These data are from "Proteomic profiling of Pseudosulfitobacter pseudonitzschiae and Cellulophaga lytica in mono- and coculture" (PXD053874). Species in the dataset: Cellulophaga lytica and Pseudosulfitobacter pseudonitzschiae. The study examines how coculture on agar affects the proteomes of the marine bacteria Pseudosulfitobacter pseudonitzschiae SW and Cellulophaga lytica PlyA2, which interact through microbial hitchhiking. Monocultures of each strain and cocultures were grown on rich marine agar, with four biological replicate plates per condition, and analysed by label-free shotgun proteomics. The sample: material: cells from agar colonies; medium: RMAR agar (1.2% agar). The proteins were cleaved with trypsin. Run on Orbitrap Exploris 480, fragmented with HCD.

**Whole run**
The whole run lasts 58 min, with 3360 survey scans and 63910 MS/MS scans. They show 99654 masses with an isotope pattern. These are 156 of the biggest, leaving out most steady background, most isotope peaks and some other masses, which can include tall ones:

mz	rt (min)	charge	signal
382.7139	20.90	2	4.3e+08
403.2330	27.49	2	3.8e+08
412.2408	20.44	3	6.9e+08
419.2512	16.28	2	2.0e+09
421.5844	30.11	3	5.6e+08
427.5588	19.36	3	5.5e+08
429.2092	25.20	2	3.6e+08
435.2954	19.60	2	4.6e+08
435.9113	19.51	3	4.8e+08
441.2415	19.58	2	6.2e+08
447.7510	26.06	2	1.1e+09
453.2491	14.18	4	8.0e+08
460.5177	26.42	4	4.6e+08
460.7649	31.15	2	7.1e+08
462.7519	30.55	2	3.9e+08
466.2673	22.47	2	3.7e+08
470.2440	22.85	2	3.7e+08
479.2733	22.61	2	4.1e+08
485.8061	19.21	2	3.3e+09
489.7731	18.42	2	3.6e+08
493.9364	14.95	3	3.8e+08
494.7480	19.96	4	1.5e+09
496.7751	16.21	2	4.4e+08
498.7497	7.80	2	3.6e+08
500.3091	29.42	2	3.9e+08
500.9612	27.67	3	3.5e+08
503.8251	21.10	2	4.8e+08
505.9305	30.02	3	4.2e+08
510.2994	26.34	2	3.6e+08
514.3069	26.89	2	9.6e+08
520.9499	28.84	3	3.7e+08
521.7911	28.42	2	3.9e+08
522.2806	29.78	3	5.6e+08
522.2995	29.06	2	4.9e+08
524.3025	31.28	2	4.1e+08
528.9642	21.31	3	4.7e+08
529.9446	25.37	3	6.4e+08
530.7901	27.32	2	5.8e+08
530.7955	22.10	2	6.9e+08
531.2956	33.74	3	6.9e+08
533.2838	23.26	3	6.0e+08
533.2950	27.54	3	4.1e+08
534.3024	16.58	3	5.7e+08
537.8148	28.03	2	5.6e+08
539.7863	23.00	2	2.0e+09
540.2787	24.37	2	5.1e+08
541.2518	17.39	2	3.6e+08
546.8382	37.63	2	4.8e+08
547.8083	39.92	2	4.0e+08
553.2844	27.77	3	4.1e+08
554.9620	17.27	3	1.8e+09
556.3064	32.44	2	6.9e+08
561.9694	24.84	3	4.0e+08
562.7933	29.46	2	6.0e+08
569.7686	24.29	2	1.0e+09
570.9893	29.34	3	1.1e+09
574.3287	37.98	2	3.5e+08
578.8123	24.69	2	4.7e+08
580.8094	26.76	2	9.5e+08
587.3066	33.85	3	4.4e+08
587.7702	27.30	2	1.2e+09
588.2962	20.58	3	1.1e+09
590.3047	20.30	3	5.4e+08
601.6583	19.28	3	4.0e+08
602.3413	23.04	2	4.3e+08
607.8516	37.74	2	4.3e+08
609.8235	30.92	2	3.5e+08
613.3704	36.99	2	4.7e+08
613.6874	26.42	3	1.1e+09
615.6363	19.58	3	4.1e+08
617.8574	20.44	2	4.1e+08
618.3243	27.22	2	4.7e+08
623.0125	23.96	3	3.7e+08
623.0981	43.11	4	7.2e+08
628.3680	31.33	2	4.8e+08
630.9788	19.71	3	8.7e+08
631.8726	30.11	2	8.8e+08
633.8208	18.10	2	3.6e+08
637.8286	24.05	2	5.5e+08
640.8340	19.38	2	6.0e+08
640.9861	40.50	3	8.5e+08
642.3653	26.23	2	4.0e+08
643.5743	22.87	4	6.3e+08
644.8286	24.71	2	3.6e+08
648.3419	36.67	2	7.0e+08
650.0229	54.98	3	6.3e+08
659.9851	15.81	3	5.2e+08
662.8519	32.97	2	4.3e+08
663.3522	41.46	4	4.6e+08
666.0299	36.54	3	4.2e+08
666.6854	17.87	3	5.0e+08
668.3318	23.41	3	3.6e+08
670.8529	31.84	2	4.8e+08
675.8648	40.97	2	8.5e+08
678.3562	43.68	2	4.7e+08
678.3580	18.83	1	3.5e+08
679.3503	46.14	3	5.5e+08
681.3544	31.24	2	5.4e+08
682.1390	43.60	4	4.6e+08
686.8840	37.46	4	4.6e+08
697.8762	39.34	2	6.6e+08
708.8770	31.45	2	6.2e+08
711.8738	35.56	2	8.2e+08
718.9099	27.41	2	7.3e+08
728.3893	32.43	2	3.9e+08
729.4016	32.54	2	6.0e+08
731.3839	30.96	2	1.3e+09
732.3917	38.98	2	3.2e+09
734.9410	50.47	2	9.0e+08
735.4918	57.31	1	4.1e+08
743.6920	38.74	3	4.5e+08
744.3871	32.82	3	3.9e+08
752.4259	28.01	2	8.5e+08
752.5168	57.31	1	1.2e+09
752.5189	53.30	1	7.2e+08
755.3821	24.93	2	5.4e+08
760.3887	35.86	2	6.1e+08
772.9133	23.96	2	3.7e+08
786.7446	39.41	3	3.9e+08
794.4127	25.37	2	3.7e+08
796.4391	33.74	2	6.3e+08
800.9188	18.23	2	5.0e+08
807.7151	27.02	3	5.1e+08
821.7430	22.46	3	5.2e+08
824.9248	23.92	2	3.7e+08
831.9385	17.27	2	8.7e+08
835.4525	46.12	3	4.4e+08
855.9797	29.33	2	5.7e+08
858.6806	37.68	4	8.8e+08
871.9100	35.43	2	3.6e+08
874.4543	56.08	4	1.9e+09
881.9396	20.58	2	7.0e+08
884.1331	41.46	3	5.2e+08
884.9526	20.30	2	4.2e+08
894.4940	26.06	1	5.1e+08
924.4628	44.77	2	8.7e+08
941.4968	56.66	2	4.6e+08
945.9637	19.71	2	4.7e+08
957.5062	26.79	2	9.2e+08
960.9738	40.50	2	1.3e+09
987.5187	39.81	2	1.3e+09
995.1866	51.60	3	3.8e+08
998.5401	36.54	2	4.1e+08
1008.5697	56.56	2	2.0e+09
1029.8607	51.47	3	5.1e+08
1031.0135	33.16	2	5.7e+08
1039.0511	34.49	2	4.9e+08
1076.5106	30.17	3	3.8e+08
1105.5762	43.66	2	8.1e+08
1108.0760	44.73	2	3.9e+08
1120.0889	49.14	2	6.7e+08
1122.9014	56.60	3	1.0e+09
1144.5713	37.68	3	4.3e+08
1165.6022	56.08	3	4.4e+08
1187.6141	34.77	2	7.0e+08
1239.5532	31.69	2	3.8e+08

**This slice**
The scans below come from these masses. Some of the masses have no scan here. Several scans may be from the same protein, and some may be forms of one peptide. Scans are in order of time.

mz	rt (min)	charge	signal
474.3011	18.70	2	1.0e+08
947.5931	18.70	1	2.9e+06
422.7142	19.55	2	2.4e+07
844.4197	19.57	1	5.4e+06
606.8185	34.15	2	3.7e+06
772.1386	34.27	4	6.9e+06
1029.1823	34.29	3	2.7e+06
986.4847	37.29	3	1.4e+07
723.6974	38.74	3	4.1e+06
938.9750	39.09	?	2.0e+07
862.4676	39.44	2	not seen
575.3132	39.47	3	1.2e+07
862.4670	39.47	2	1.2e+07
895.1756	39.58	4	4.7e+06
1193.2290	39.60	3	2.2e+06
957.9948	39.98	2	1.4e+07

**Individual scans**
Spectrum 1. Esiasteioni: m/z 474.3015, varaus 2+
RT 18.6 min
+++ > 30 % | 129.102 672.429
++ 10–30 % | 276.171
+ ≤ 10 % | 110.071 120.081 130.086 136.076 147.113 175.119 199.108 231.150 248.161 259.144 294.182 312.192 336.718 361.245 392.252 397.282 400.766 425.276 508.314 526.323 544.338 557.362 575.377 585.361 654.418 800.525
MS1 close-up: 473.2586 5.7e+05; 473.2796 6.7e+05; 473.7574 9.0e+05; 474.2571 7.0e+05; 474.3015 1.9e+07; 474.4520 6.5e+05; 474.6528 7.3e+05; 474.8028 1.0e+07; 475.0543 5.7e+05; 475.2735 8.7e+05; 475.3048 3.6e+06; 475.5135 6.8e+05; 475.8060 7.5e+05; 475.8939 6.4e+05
Interpreted peaks: 147.113 = y(1); 248.161 = y(2); 361.245 = y(3); 575.377 = y(5); 672.429 = y(6); 336.718 = y(6)++; 800.525 = y(7); 400.766 = y(7)++; 276.171 = b(2); 294.182 = b(5)++; 129.102 = y(1)-H2O; 130.086 = y(1)-NH3; 557.362 = y(5)-H2O; 654.418 = y(6)-H2O; 392.252 = y(7)-NH3++; 259.144 = b(2)-NH3; 199.108 = int PT; 312.192 = int PTI; 425.276 = int PTIL; 526.323 = int PTILT; 120.081 = imm F
Rank 1: FKPTILTK (0.99)
Protein: Putative membrane protein (Celly_3259, F0RF60)

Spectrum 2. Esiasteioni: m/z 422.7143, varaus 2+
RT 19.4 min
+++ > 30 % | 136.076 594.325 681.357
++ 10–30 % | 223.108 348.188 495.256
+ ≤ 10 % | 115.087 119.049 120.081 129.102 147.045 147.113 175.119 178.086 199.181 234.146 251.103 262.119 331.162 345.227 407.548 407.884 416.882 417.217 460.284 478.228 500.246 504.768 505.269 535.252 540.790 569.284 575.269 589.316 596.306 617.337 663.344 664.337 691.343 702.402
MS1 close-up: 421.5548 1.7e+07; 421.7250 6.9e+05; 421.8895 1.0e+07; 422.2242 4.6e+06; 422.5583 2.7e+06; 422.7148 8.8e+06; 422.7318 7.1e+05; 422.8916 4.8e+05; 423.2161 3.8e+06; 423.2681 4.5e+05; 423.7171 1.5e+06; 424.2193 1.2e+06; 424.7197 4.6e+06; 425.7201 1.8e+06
Interpreted peaks: 147.113 = y(1); 234.146 = y(2); 348.188 = y(3); 495.256 = y(4); 594.325 = y(5); 681.357 = y(6); 251.103 = b(2); 129.102 = y(1)-H2O; 331.162 = y(3)-NH3; 478.228 = y(4)-NH3; 663.344 = y(6)-H2O; 664.337 = y(6)-NH3; 223.108 = a(2); 262.119 = int FN; 120.081 = imm F; 136.076 = imm Y
Rank 1: YSVFNSK (0.99)
Protein: Putative membrane protein (Celly_3259, F0RF60)

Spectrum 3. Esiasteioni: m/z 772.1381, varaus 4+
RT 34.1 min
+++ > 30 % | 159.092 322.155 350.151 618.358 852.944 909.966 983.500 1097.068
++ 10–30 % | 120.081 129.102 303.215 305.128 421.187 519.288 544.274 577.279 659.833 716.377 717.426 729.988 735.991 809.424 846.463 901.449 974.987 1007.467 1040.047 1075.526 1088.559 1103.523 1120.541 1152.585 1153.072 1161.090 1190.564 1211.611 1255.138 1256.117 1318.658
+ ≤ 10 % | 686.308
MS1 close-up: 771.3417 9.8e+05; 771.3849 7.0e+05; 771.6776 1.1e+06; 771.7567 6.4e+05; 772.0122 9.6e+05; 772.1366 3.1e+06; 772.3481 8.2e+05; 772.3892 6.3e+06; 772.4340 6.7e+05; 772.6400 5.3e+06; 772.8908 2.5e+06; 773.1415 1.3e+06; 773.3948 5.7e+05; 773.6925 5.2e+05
Interpreted peaks: 303.215 = y(2); 519.288 = y(4); 618.358 = y(5); 717.426 = y(6); 846.463 = y(7); 1075.526 = y(9); 1190.564 = y(10); 1318.658 = y(11); 659.833 = y(11)++; 716.377 = y(12)++; 809.424 = y(14)++; 852.944 = y(15)++; 909.966 = y(16)++; 983.500 = y(17)++; 1040.047 = y(18)++; 1097.068 = y(19)++; 1161.090 = y(20)++; 1211.611 = y(21)++; 1255.138 = y(22)++; 350.151 = b(2); 421.187 = b(3); 577.279 = b(5); 1007.467 = b(9); 1120.541 = b(10); 129.102 = y(1)-H2O; 901.449 = y(16)-NH3++; 974.987 = y(17)-NH3++; 1088.559 = y(19)-NH3++; 1152.585 = y(20)-NH3++; 1103.523 = b(10)-NH3; 322.155 = a(2); 120.081 = imm F; 159.092 = imm W
Rank 1: WYAGVSTQNLFNSSVLKDNDEVVTDRK (0.99)
Protein: Putative membrane protein (Celly_3259, F0RF60)

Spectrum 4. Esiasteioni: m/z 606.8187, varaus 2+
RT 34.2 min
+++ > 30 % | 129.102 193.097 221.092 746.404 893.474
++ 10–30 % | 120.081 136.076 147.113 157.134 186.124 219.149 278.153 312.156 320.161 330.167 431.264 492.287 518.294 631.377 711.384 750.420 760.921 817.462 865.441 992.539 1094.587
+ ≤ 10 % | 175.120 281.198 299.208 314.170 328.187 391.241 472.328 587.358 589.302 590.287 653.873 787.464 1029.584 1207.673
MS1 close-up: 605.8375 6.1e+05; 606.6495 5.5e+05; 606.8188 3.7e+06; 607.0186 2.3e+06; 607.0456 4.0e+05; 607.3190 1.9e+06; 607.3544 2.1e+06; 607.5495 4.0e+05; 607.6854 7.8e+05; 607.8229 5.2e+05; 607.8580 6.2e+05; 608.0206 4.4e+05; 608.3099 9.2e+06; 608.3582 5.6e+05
Interpreted peaks: 147.113 = y(1); 431.264 = y(4); 518.294 = y(5); 631.377 = y(6); 746.404 = y(7); 893.474 = y(8); 992.539 = y(9); 221.092 = b(2); 320.161 = b(3); 129.102 = y(1)-H2O; 193.097 = a(2); 120.081 = imm F; 136.076 = imm Y
Rank 1: GYVFDLSGNLK (0.99)
Protein: Putative membrane protein (Celly_3259, F0RF60)

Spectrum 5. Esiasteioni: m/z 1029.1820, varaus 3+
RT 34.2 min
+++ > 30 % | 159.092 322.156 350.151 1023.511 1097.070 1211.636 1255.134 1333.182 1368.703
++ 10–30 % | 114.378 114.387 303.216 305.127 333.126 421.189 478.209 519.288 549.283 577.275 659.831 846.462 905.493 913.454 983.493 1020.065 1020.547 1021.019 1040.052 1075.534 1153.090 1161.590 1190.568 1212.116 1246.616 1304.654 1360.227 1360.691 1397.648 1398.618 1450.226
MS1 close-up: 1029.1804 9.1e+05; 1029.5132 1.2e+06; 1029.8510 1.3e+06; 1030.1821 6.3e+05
Same neutral mass as scan 3, at another charge and at about the same time. Shared peaks include scan 3's y(9), y(10), y(11)++, y(17)++, y(18)++, y(19)++, y(21)++ and y(22)++.
Interpreted peaks: 303.216 = y(2); 519.288 = y(4); 846.462 = y(7); 1075.534 = y(9); 1190.568 = y(10); 659.831 = y(11)++; 983.493 = y(17)++; 1040.052 = y(18)++; 1097.070 = y(19)++; 1211.636 = y(21)++; 1255.134 = y(22)++; 1304.654 = y(23)++; 1333.182 = y(24)++; 1368.703 = y(25)++; 1450.226 = y(26)++; 350.151 = b(2); 421.189 = b(3); 478.209 = b(4); 577.275 = b(5); 1246.616 = y(22)-NH3++; 322.156 = a(2); 549.283 = a(5); 1023.511 = parent-NH3+++; 159.092 = imm W
Rank 1: WYAGVSTQNLFNSSVLKDNDEVVTDRK (0.99)
Protein: Putative membrane protein (Celly_3259, F0RF60)

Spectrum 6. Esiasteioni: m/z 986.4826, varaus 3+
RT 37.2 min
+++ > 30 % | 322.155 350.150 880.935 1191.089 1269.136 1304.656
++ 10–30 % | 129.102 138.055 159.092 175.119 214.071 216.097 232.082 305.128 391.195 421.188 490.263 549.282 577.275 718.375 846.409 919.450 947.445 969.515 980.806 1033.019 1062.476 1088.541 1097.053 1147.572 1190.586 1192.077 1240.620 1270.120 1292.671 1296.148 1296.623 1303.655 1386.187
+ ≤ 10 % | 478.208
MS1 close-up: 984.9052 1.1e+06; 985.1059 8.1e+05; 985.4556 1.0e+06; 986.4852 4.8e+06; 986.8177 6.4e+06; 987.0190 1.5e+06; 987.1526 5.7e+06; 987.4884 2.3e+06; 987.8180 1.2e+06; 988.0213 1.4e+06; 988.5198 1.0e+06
Against scan 3, the neutral mass is about 128.10 Da lighter. The peaks in common include scan 3's b(2), b(3) and b(5). Moved by the same mass: that scan's y(2) to 175.119 (y(1) here), y(4) to 391.195 (y(3) here), y(5) to 490.263 (y(4) here), y(7) to 718.375 (y(6) here), y(9) to 947.445 (y(8) here).
Interpreted peaks: 175.119 = y(1); 391.195 = y(3); 490.263 = y(4); 718.375 = y(6); 947.445 = y(8); 1062.476 = y(9); 1190.586 = y(10); 1303.655 = y(11); 919.450 = y(16)++; 1033.019 = y(18)++; 1097.053 = y(19)++; 1147.572 = y(20)++; 1191.089 = y(21)++; 1240.620 = y(22)++; 1269.136 = y(23)++; 1304.656 = y(24)++; 1386.187 = y(25)++; 350.150 = b(2); 421.188 = b(3); 478.208 = b(4); 577.275 = b(5); 1088.541 = y(19)-NH3++; 1296.148 = y(24)-NH3++; 322.155 = a(2); 549.282 = a(5); 980.806 = parent-NH3+++; 159.092 = imm W
Rank 1: WYAGVSTQNLFNSSVLKDNDEVVTDR (0.99)
Protein: Putative membrane protein (Celly_3259, F0RF60)

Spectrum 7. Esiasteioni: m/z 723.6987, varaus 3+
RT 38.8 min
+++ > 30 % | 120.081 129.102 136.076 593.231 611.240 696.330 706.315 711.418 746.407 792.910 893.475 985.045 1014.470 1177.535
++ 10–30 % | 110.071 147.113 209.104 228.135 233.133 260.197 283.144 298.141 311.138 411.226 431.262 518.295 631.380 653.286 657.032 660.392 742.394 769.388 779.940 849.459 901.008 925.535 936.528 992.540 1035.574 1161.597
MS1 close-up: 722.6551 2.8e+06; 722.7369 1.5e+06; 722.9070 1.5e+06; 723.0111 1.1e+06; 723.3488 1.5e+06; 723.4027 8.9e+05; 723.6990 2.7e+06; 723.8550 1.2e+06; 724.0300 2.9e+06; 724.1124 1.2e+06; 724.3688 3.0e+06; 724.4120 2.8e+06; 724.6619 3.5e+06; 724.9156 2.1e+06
Compared with scan 4, this peptide measures about 956.45 Da heavier. Recurring here: scan 4's y(1), y(4), y(5), y(6), y(7), y(8) and y(9). Moved by the same mass: that scan's b(2) to 1177.535 (b(10) here).
Interpreted peaks: 147.113 = y(1); 260.197 = y(2); 431.262 = y(4); 518.295 = y(5); 631.380 = y(6); 746.407 = y(7); 893.475 = y(8); 992.540 = y(9); 769.388 = b(6); 1014.470 = b(9); 1177.535 = b(10); 129.102 = y(1)-H2O; 228.135 = int NL; 120.081 = imm F; 136.076 = imm Y
Rank 1: KSQYYVMGGYVFDLSGNLK (0.99)
Protein: Putative membrane protein (Celly_3259, F0RF60)

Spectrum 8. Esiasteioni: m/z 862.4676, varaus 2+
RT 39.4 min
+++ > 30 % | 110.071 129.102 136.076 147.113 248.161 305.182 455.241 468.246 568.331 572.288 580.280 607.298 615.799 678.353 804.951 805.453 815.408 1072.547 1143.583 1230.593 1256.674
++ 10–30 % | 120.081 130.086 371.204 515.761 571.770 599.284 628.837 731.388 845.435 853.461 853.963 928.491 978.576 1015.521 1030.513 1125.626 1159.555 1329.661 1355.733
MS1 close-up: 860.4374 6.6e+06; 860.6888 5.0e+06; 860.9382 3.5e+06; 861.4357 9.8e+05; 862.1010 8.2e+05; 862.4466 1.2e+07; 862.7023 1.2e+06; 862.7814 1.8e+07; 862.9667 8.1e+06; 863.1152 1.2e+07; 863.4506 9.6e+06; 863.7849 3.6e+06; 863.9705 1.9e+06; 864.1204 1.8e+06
Interpreted peaks: 147.113 = y(1); 248.161 = y(2); 305.182 = y(3); 468.246 = y(4); 599.284 = y(5); 804.951 = y(15)++; 371.204 = b(3); 978.576 = b(10); 1256.674 = b(12); 129.102 = y(1)-H2O; 130.086 = y(1)-NH3; 853.461 = parent-H2O++; 120.081 = imm F; 136.076 = imm Y; 805.453 = y(15)++ isotope; 853.963 = parent-H2O++ isotope
Rank 1: DVRPVLGIGAFMYGTK (0.90) or DVRVPLGIGAFMYGTK (0.05)
The order of two neighbouring residues is in doubt.
Protein: Putative membrane protein (Celly_3259, F0RF60)
Likely interfering peptide: GFLHLYNGQEAVLAGSLHAMDLTK [z=3] - 455.241 = b(4); 678.353 = y(6); 731.388 = b(6); 815.408 = y(7); 845.435 = b(7); 928.491 = y(8); 1015.521 = y(9); 1030.513 = b(9); 1072.547 = y(10); 1143.583 = y(11); 1159.555 = b(10); 1230.593 = b(11); 1329.661 = b(12); 1355.733 = y(13)

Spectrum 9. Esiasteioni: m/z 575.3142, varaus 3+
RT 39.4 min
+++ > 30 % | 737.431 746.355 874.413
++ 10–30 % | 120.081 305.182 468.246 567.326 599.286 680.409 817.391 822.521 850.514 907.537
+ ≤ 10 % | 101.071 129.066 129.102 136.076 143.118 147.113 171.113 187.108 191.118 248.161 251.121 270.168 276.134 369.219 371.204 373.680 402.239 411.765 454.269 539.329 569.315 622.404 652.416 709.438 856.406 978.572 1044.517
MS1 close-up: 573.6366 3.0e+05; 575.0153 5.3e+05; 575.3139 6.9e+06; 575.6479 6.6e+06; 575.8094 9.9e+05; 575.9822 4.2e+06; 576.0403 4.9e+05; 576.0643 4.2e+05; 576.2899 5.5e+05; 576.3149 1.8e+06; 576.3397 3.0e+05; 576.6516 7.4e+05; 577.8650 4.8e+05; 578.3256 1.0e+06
The same neutral mass as scan 8, at another charge and at about the same time. Recurring here: that scan's b(3), b(10), y(1), y(2), y(3), y(4) and y(5).
Interpreted peaks: 147.113 = y(1); 248.161 = y(2); 305.182 = y(3); 468.246 = y(4); 599.286 = y(5); 746.355 = y(6); 373.680 = y(6)++; 817.391 = y(7); 874.413 = y(8); 1044.517 = y(10); 371.204 = b(3); 567.326 = b(5); 680.409 = b(6); 737.431 = b(7); 369.219 = b(7)++; 850.514 = b(8); 907.537 = b(9); 454.269 = b(9)++; 978.572 = b(10); 129.102 = y(1)-H2O; 856.406 = y(8)-H2O; 187.108 = a(2); 539.329 = a(5); 652.416 = a(6); 709.438 = a(7); 822.521 = a(8); 101.071 = int GA-CO; 129.066 = int GA; 143.118 = int LG-CO; 171.113 = int LG; 276.134 = int GAF; 120.081 = imm F; 136.076 = imm Y
Rank 1: DVRPVLGIGAFMYGTK (0.99)
Protein: Putative membrane protein (Celly_3259, F0RF60)

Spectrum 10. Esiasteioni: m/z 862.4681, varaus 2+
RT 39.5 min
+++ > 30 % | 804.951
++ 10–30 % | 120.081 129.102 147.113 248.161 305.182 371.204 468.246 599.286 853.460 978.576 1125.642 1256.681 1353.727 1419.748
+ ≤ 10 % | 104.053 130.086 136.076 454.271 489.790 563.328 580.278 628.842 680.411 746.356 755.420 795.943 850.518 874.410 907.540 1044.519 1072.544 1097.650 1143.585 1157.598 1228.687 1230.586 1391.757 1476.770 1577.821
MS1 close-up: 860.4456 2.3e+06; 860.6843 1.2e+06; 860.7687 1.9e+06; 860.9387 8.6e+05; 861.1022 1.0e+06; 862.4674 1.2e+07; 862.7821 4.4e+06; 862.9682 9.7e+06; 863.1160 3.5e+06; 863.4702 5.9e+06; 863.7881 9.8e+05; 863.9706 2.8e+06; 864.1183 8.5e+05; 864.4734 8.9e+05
The same neutral mass as scan 9, in a different charge state and at about the same time. Shared peaks include scan 9's y(1), y(2), y(3), y(4), y(5), y(6), y(8) and y(10).
Interpreted peaks: 147.113 = y(1); 248.161 = y(2); 305.182 = y(3); 468.246 = y(4); 599.286 = y(5); 746.356 = y(6); 874.410 = y(8); 1044.519 = y(10); 1157.598 = y(11); 1353.727 = y(13); 755.420 = y(14)++; 804.951 = y(15)++; 371.204 = b(3); 680.411 = b(6); 850.518 = b(8); 907.540 = b(9); 454.271 = b(9)++; 978.576 = b(10); 489.790 = b(10)++; 1125.642 = b(11); 563.328 = b(11)++; 1256.681 = b(12); 628.842 = b(12)++; 1419.748 = b(13); 1476.770 = b(14); 1577.821 = b(15); 129.102 = y(1)-H2O; 130.086 = y(1)-NH3; 795.943 = y(15)-H2O++; 1097.650 = a(11); 1228.687 = a(12); 1391.757 = a(13); 853.460 = parent-H2O++; 104.053 = imm M; 120.081 = imm F; 136.076 = imm Y
Rank 1: DVRPVLGIGAFMYGTK (0.99)
Protein: Putative membrane protein (Celly_3259, F0RF60)

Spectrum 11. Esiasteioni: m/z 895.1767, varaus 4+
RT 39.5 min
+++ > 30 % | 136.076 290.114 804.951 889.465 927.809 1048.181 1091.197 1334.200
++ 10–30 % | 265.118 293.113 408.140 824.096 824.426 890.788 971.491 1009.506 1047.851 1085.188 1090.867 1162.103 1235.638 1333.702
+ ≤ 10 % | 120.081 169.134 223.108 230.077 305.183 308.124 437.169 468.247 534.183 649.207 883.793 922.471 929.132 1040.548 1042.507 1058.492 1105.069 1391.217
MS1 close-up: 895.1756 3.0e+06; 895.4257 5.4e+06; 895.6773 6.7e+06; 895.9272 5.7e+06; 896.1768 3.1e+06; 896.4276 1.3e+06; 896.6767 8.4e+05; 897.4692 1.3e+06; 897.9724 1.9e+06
Against scan 10, the neutral mass is about 1853.76 Da heavier. The peaks in common include scan 10's y(3), y(4) and y(15)++.
Interpreted peaks: 305.183 = y(3); 468.247 = y(4); 804.951 = y(15)++; 1040.548 = y(19)++; 1105.069 = y(20)++; 1162.103 = y(21)++; 1235.638 = y(22)++; 824.096 = y(22)+++; 1333.702 = y(24)++; 889.465 = y(24)+++; 1391.217 = y(25)++; 927.809 = y(25)+++; 971.491 = y(26)+++; 1009.506 = y(27)+++; 1047.851 = y(28)+++; 1090.867 = y(29)+++; 308.124 = b(3); 437.169 = b(4); 290.114 = b(3)-H2O; 534.183 = b(5)-H2O; 649.207 = b(6)-NH3; 230.077 = int DN; 265.118 = int YE-CO; 293.113 = int YE; 408.140 = int YED; 120.081 = imm F; 136.076 = imm Y; 824.426 = y(22)+++ isotope; 1048.181 = y(28)+++ isotope; 1091.197 = y(29)+++ isotope; 1334.200 = y(24)++ isotope
Rank 1: GSYEDNMDPVFNENNKDVRPVLGIGAFMYGTK (0.90)
Protein: Putative membrane protein (Celly_3259, F0RF60)

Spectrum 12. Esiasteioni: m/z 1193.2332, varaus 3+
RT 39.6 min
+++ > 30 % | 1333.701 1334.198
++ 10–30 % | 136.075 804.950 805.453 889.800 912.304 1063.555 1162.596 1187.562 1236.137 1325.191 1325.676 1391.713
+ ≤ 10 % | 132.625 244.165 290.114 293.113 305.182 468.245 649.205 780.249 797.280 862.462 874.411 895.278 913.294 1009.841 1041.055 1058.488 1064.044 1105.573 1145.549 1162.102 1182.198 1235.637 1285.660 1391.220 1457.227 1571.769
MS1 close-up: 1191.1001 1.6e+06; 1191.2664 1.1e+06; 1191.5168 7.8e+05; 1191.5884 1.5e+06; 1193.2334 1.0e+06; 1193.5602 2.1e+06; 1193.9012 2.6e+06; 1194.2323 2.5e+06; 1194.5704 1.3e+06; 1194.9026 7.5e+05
The same neutral mass as scan 11, at another charge and at about the same time. Shared peaks include that scan's y(3), y(4), y(15)++, y(21)++, y(22)++ and y(24)++.
Interpreted peaks: 305.182 = y(3); 468.245 = y(4); 874.411 = y(8); 804.950 = y(15)++; 862.462 = y(16)++; 1162.102 = y(21)++; 1235.637 = y(22)++; 1333.701 = y(24)++; 797.280 = b(7); 912.304 = b(8); 1325.191 = y(24)-NH3++; 290.114 = b(3)-H2O; 649.205 = b(6)-NH3; 780.249 = b(7)-NH3; 895.278 = b(8)-NH3; 1187.562 = parent-NH3+++; 136.075 = imm Y; 805.453 = y(15)++ isotope; 1236.137 = y(22)++ isotope; 1334.198 = y(24)++ isotope
Rank 1: GSYEDNMDPVFNENNKDVRPVLGIGAFMYGTK (0.90)
Protein: Putative membrane protein (Celly_3259, F0RF60)

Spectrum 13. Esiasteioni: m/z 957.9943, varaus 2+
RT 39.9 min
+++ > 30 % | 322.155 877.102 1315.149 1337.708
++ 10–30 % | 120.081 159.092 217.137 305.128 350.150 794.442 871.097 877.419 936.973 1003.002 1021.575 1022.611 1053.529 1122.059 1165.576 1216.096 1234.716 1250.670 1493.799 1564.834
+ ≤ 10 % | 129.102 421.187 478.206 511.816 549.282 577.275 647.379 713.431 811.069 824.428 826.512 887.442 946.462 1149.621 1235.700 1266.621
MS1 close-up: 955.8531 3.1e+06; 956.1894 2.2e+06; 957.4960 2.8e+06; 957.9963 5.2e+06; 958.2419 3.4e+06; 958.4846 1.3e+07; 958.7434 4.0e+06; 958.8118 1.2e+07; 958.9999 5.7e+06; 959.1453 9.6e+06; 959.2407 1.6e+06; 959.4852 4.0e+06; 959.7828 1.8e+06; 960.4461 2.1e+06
Interpreted peaks: 647.379 = y(6); 794.442 = y(7); 1021.575 = y(9); 1149.621 = y(10); 1250.670 = y(11); 1337.708 = y(12); 1493.799 = y(14); 1564.834 = y(15); 350.150 = b(2); 421.187 = b(3); 478.206 = b(4); 577.275 = b(5); 129.102 = y(1)-H2O; 322.155 = a(2); 549.282 = a(5); 120.081 = imm F; 159.092 = imm W
Rank 1: WYAGVSTQNLFNSSVLK picked at isotope +1 (0.99)
Protein: Putative membrane protein (Celly_3259, F0RF60)

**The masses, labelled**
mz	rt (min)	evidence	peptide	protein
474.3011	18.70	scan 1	FKPTILTK	Putative membrane protein (F0RF60)
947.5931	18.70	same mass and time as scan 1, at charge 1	FKPTILTK	Putative membrane protein (F0RF60)
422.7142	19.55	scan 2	YSVFNSK	Putative membrane protein (F0RF60)
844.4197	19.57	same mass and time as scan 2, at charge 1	YSVFNSK	Putative membrane protein (F0RF60)
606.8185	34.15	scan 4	GYVFDLSGNLK	Putative membrane protein (F0RF60)
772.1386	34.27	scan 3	WYAGVSTQNLFNSSVLKDNDEVVTDRK	Putative membrane protein (F0RF60)
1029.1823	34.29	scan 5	WYAGVSTQNLFNSSVLKDNDEVVTDRK	Putative membrane protein (F0RF60)
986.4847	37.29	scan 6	WYAGVSTQNLFNSSVLKDNDEVVTDR	Putative membrane protein (F0RF60)
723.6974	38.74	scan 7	KSQYYVMGGYVFDLSGNLK	Putative membrane protein (F0RF60)
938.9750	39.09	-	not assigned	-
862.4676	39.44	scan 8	DVRPVLGIGAFMYGTK	Putative membrane protein (F0RF60)
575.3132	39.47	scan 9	DVRPVLGIGAFMYGTK	Putative membrane protein (F0RF60)
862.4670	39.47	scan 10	DVRPVLGIGAFMYGTK	Putative membrane protein (F0RF60)
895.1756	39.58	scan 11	GSYEDNMDPVFNENNKDVRPVLGIGAFMYGTK	Putative membrane protein (F0RF60)
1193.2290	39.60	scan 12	GSYEDNMDPVFNENNKDVRPVLGIGAFMYGTK	Putative membrane protein (F0RF60)
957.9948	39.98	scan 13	WYAGVSTQNLFNSSVLK picked at isotope +1	Putative membrane protein (F0RF60)

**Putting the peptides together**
- Scans 1, 2, 3, 4, 5, 6, 7, 8, 9, 10, 11, 12 and 13: 9 peptides of Putative membrane protein (Celly_3259, F0RF60). These scans cover residues 137-221 and 293-299 of its 308 residues.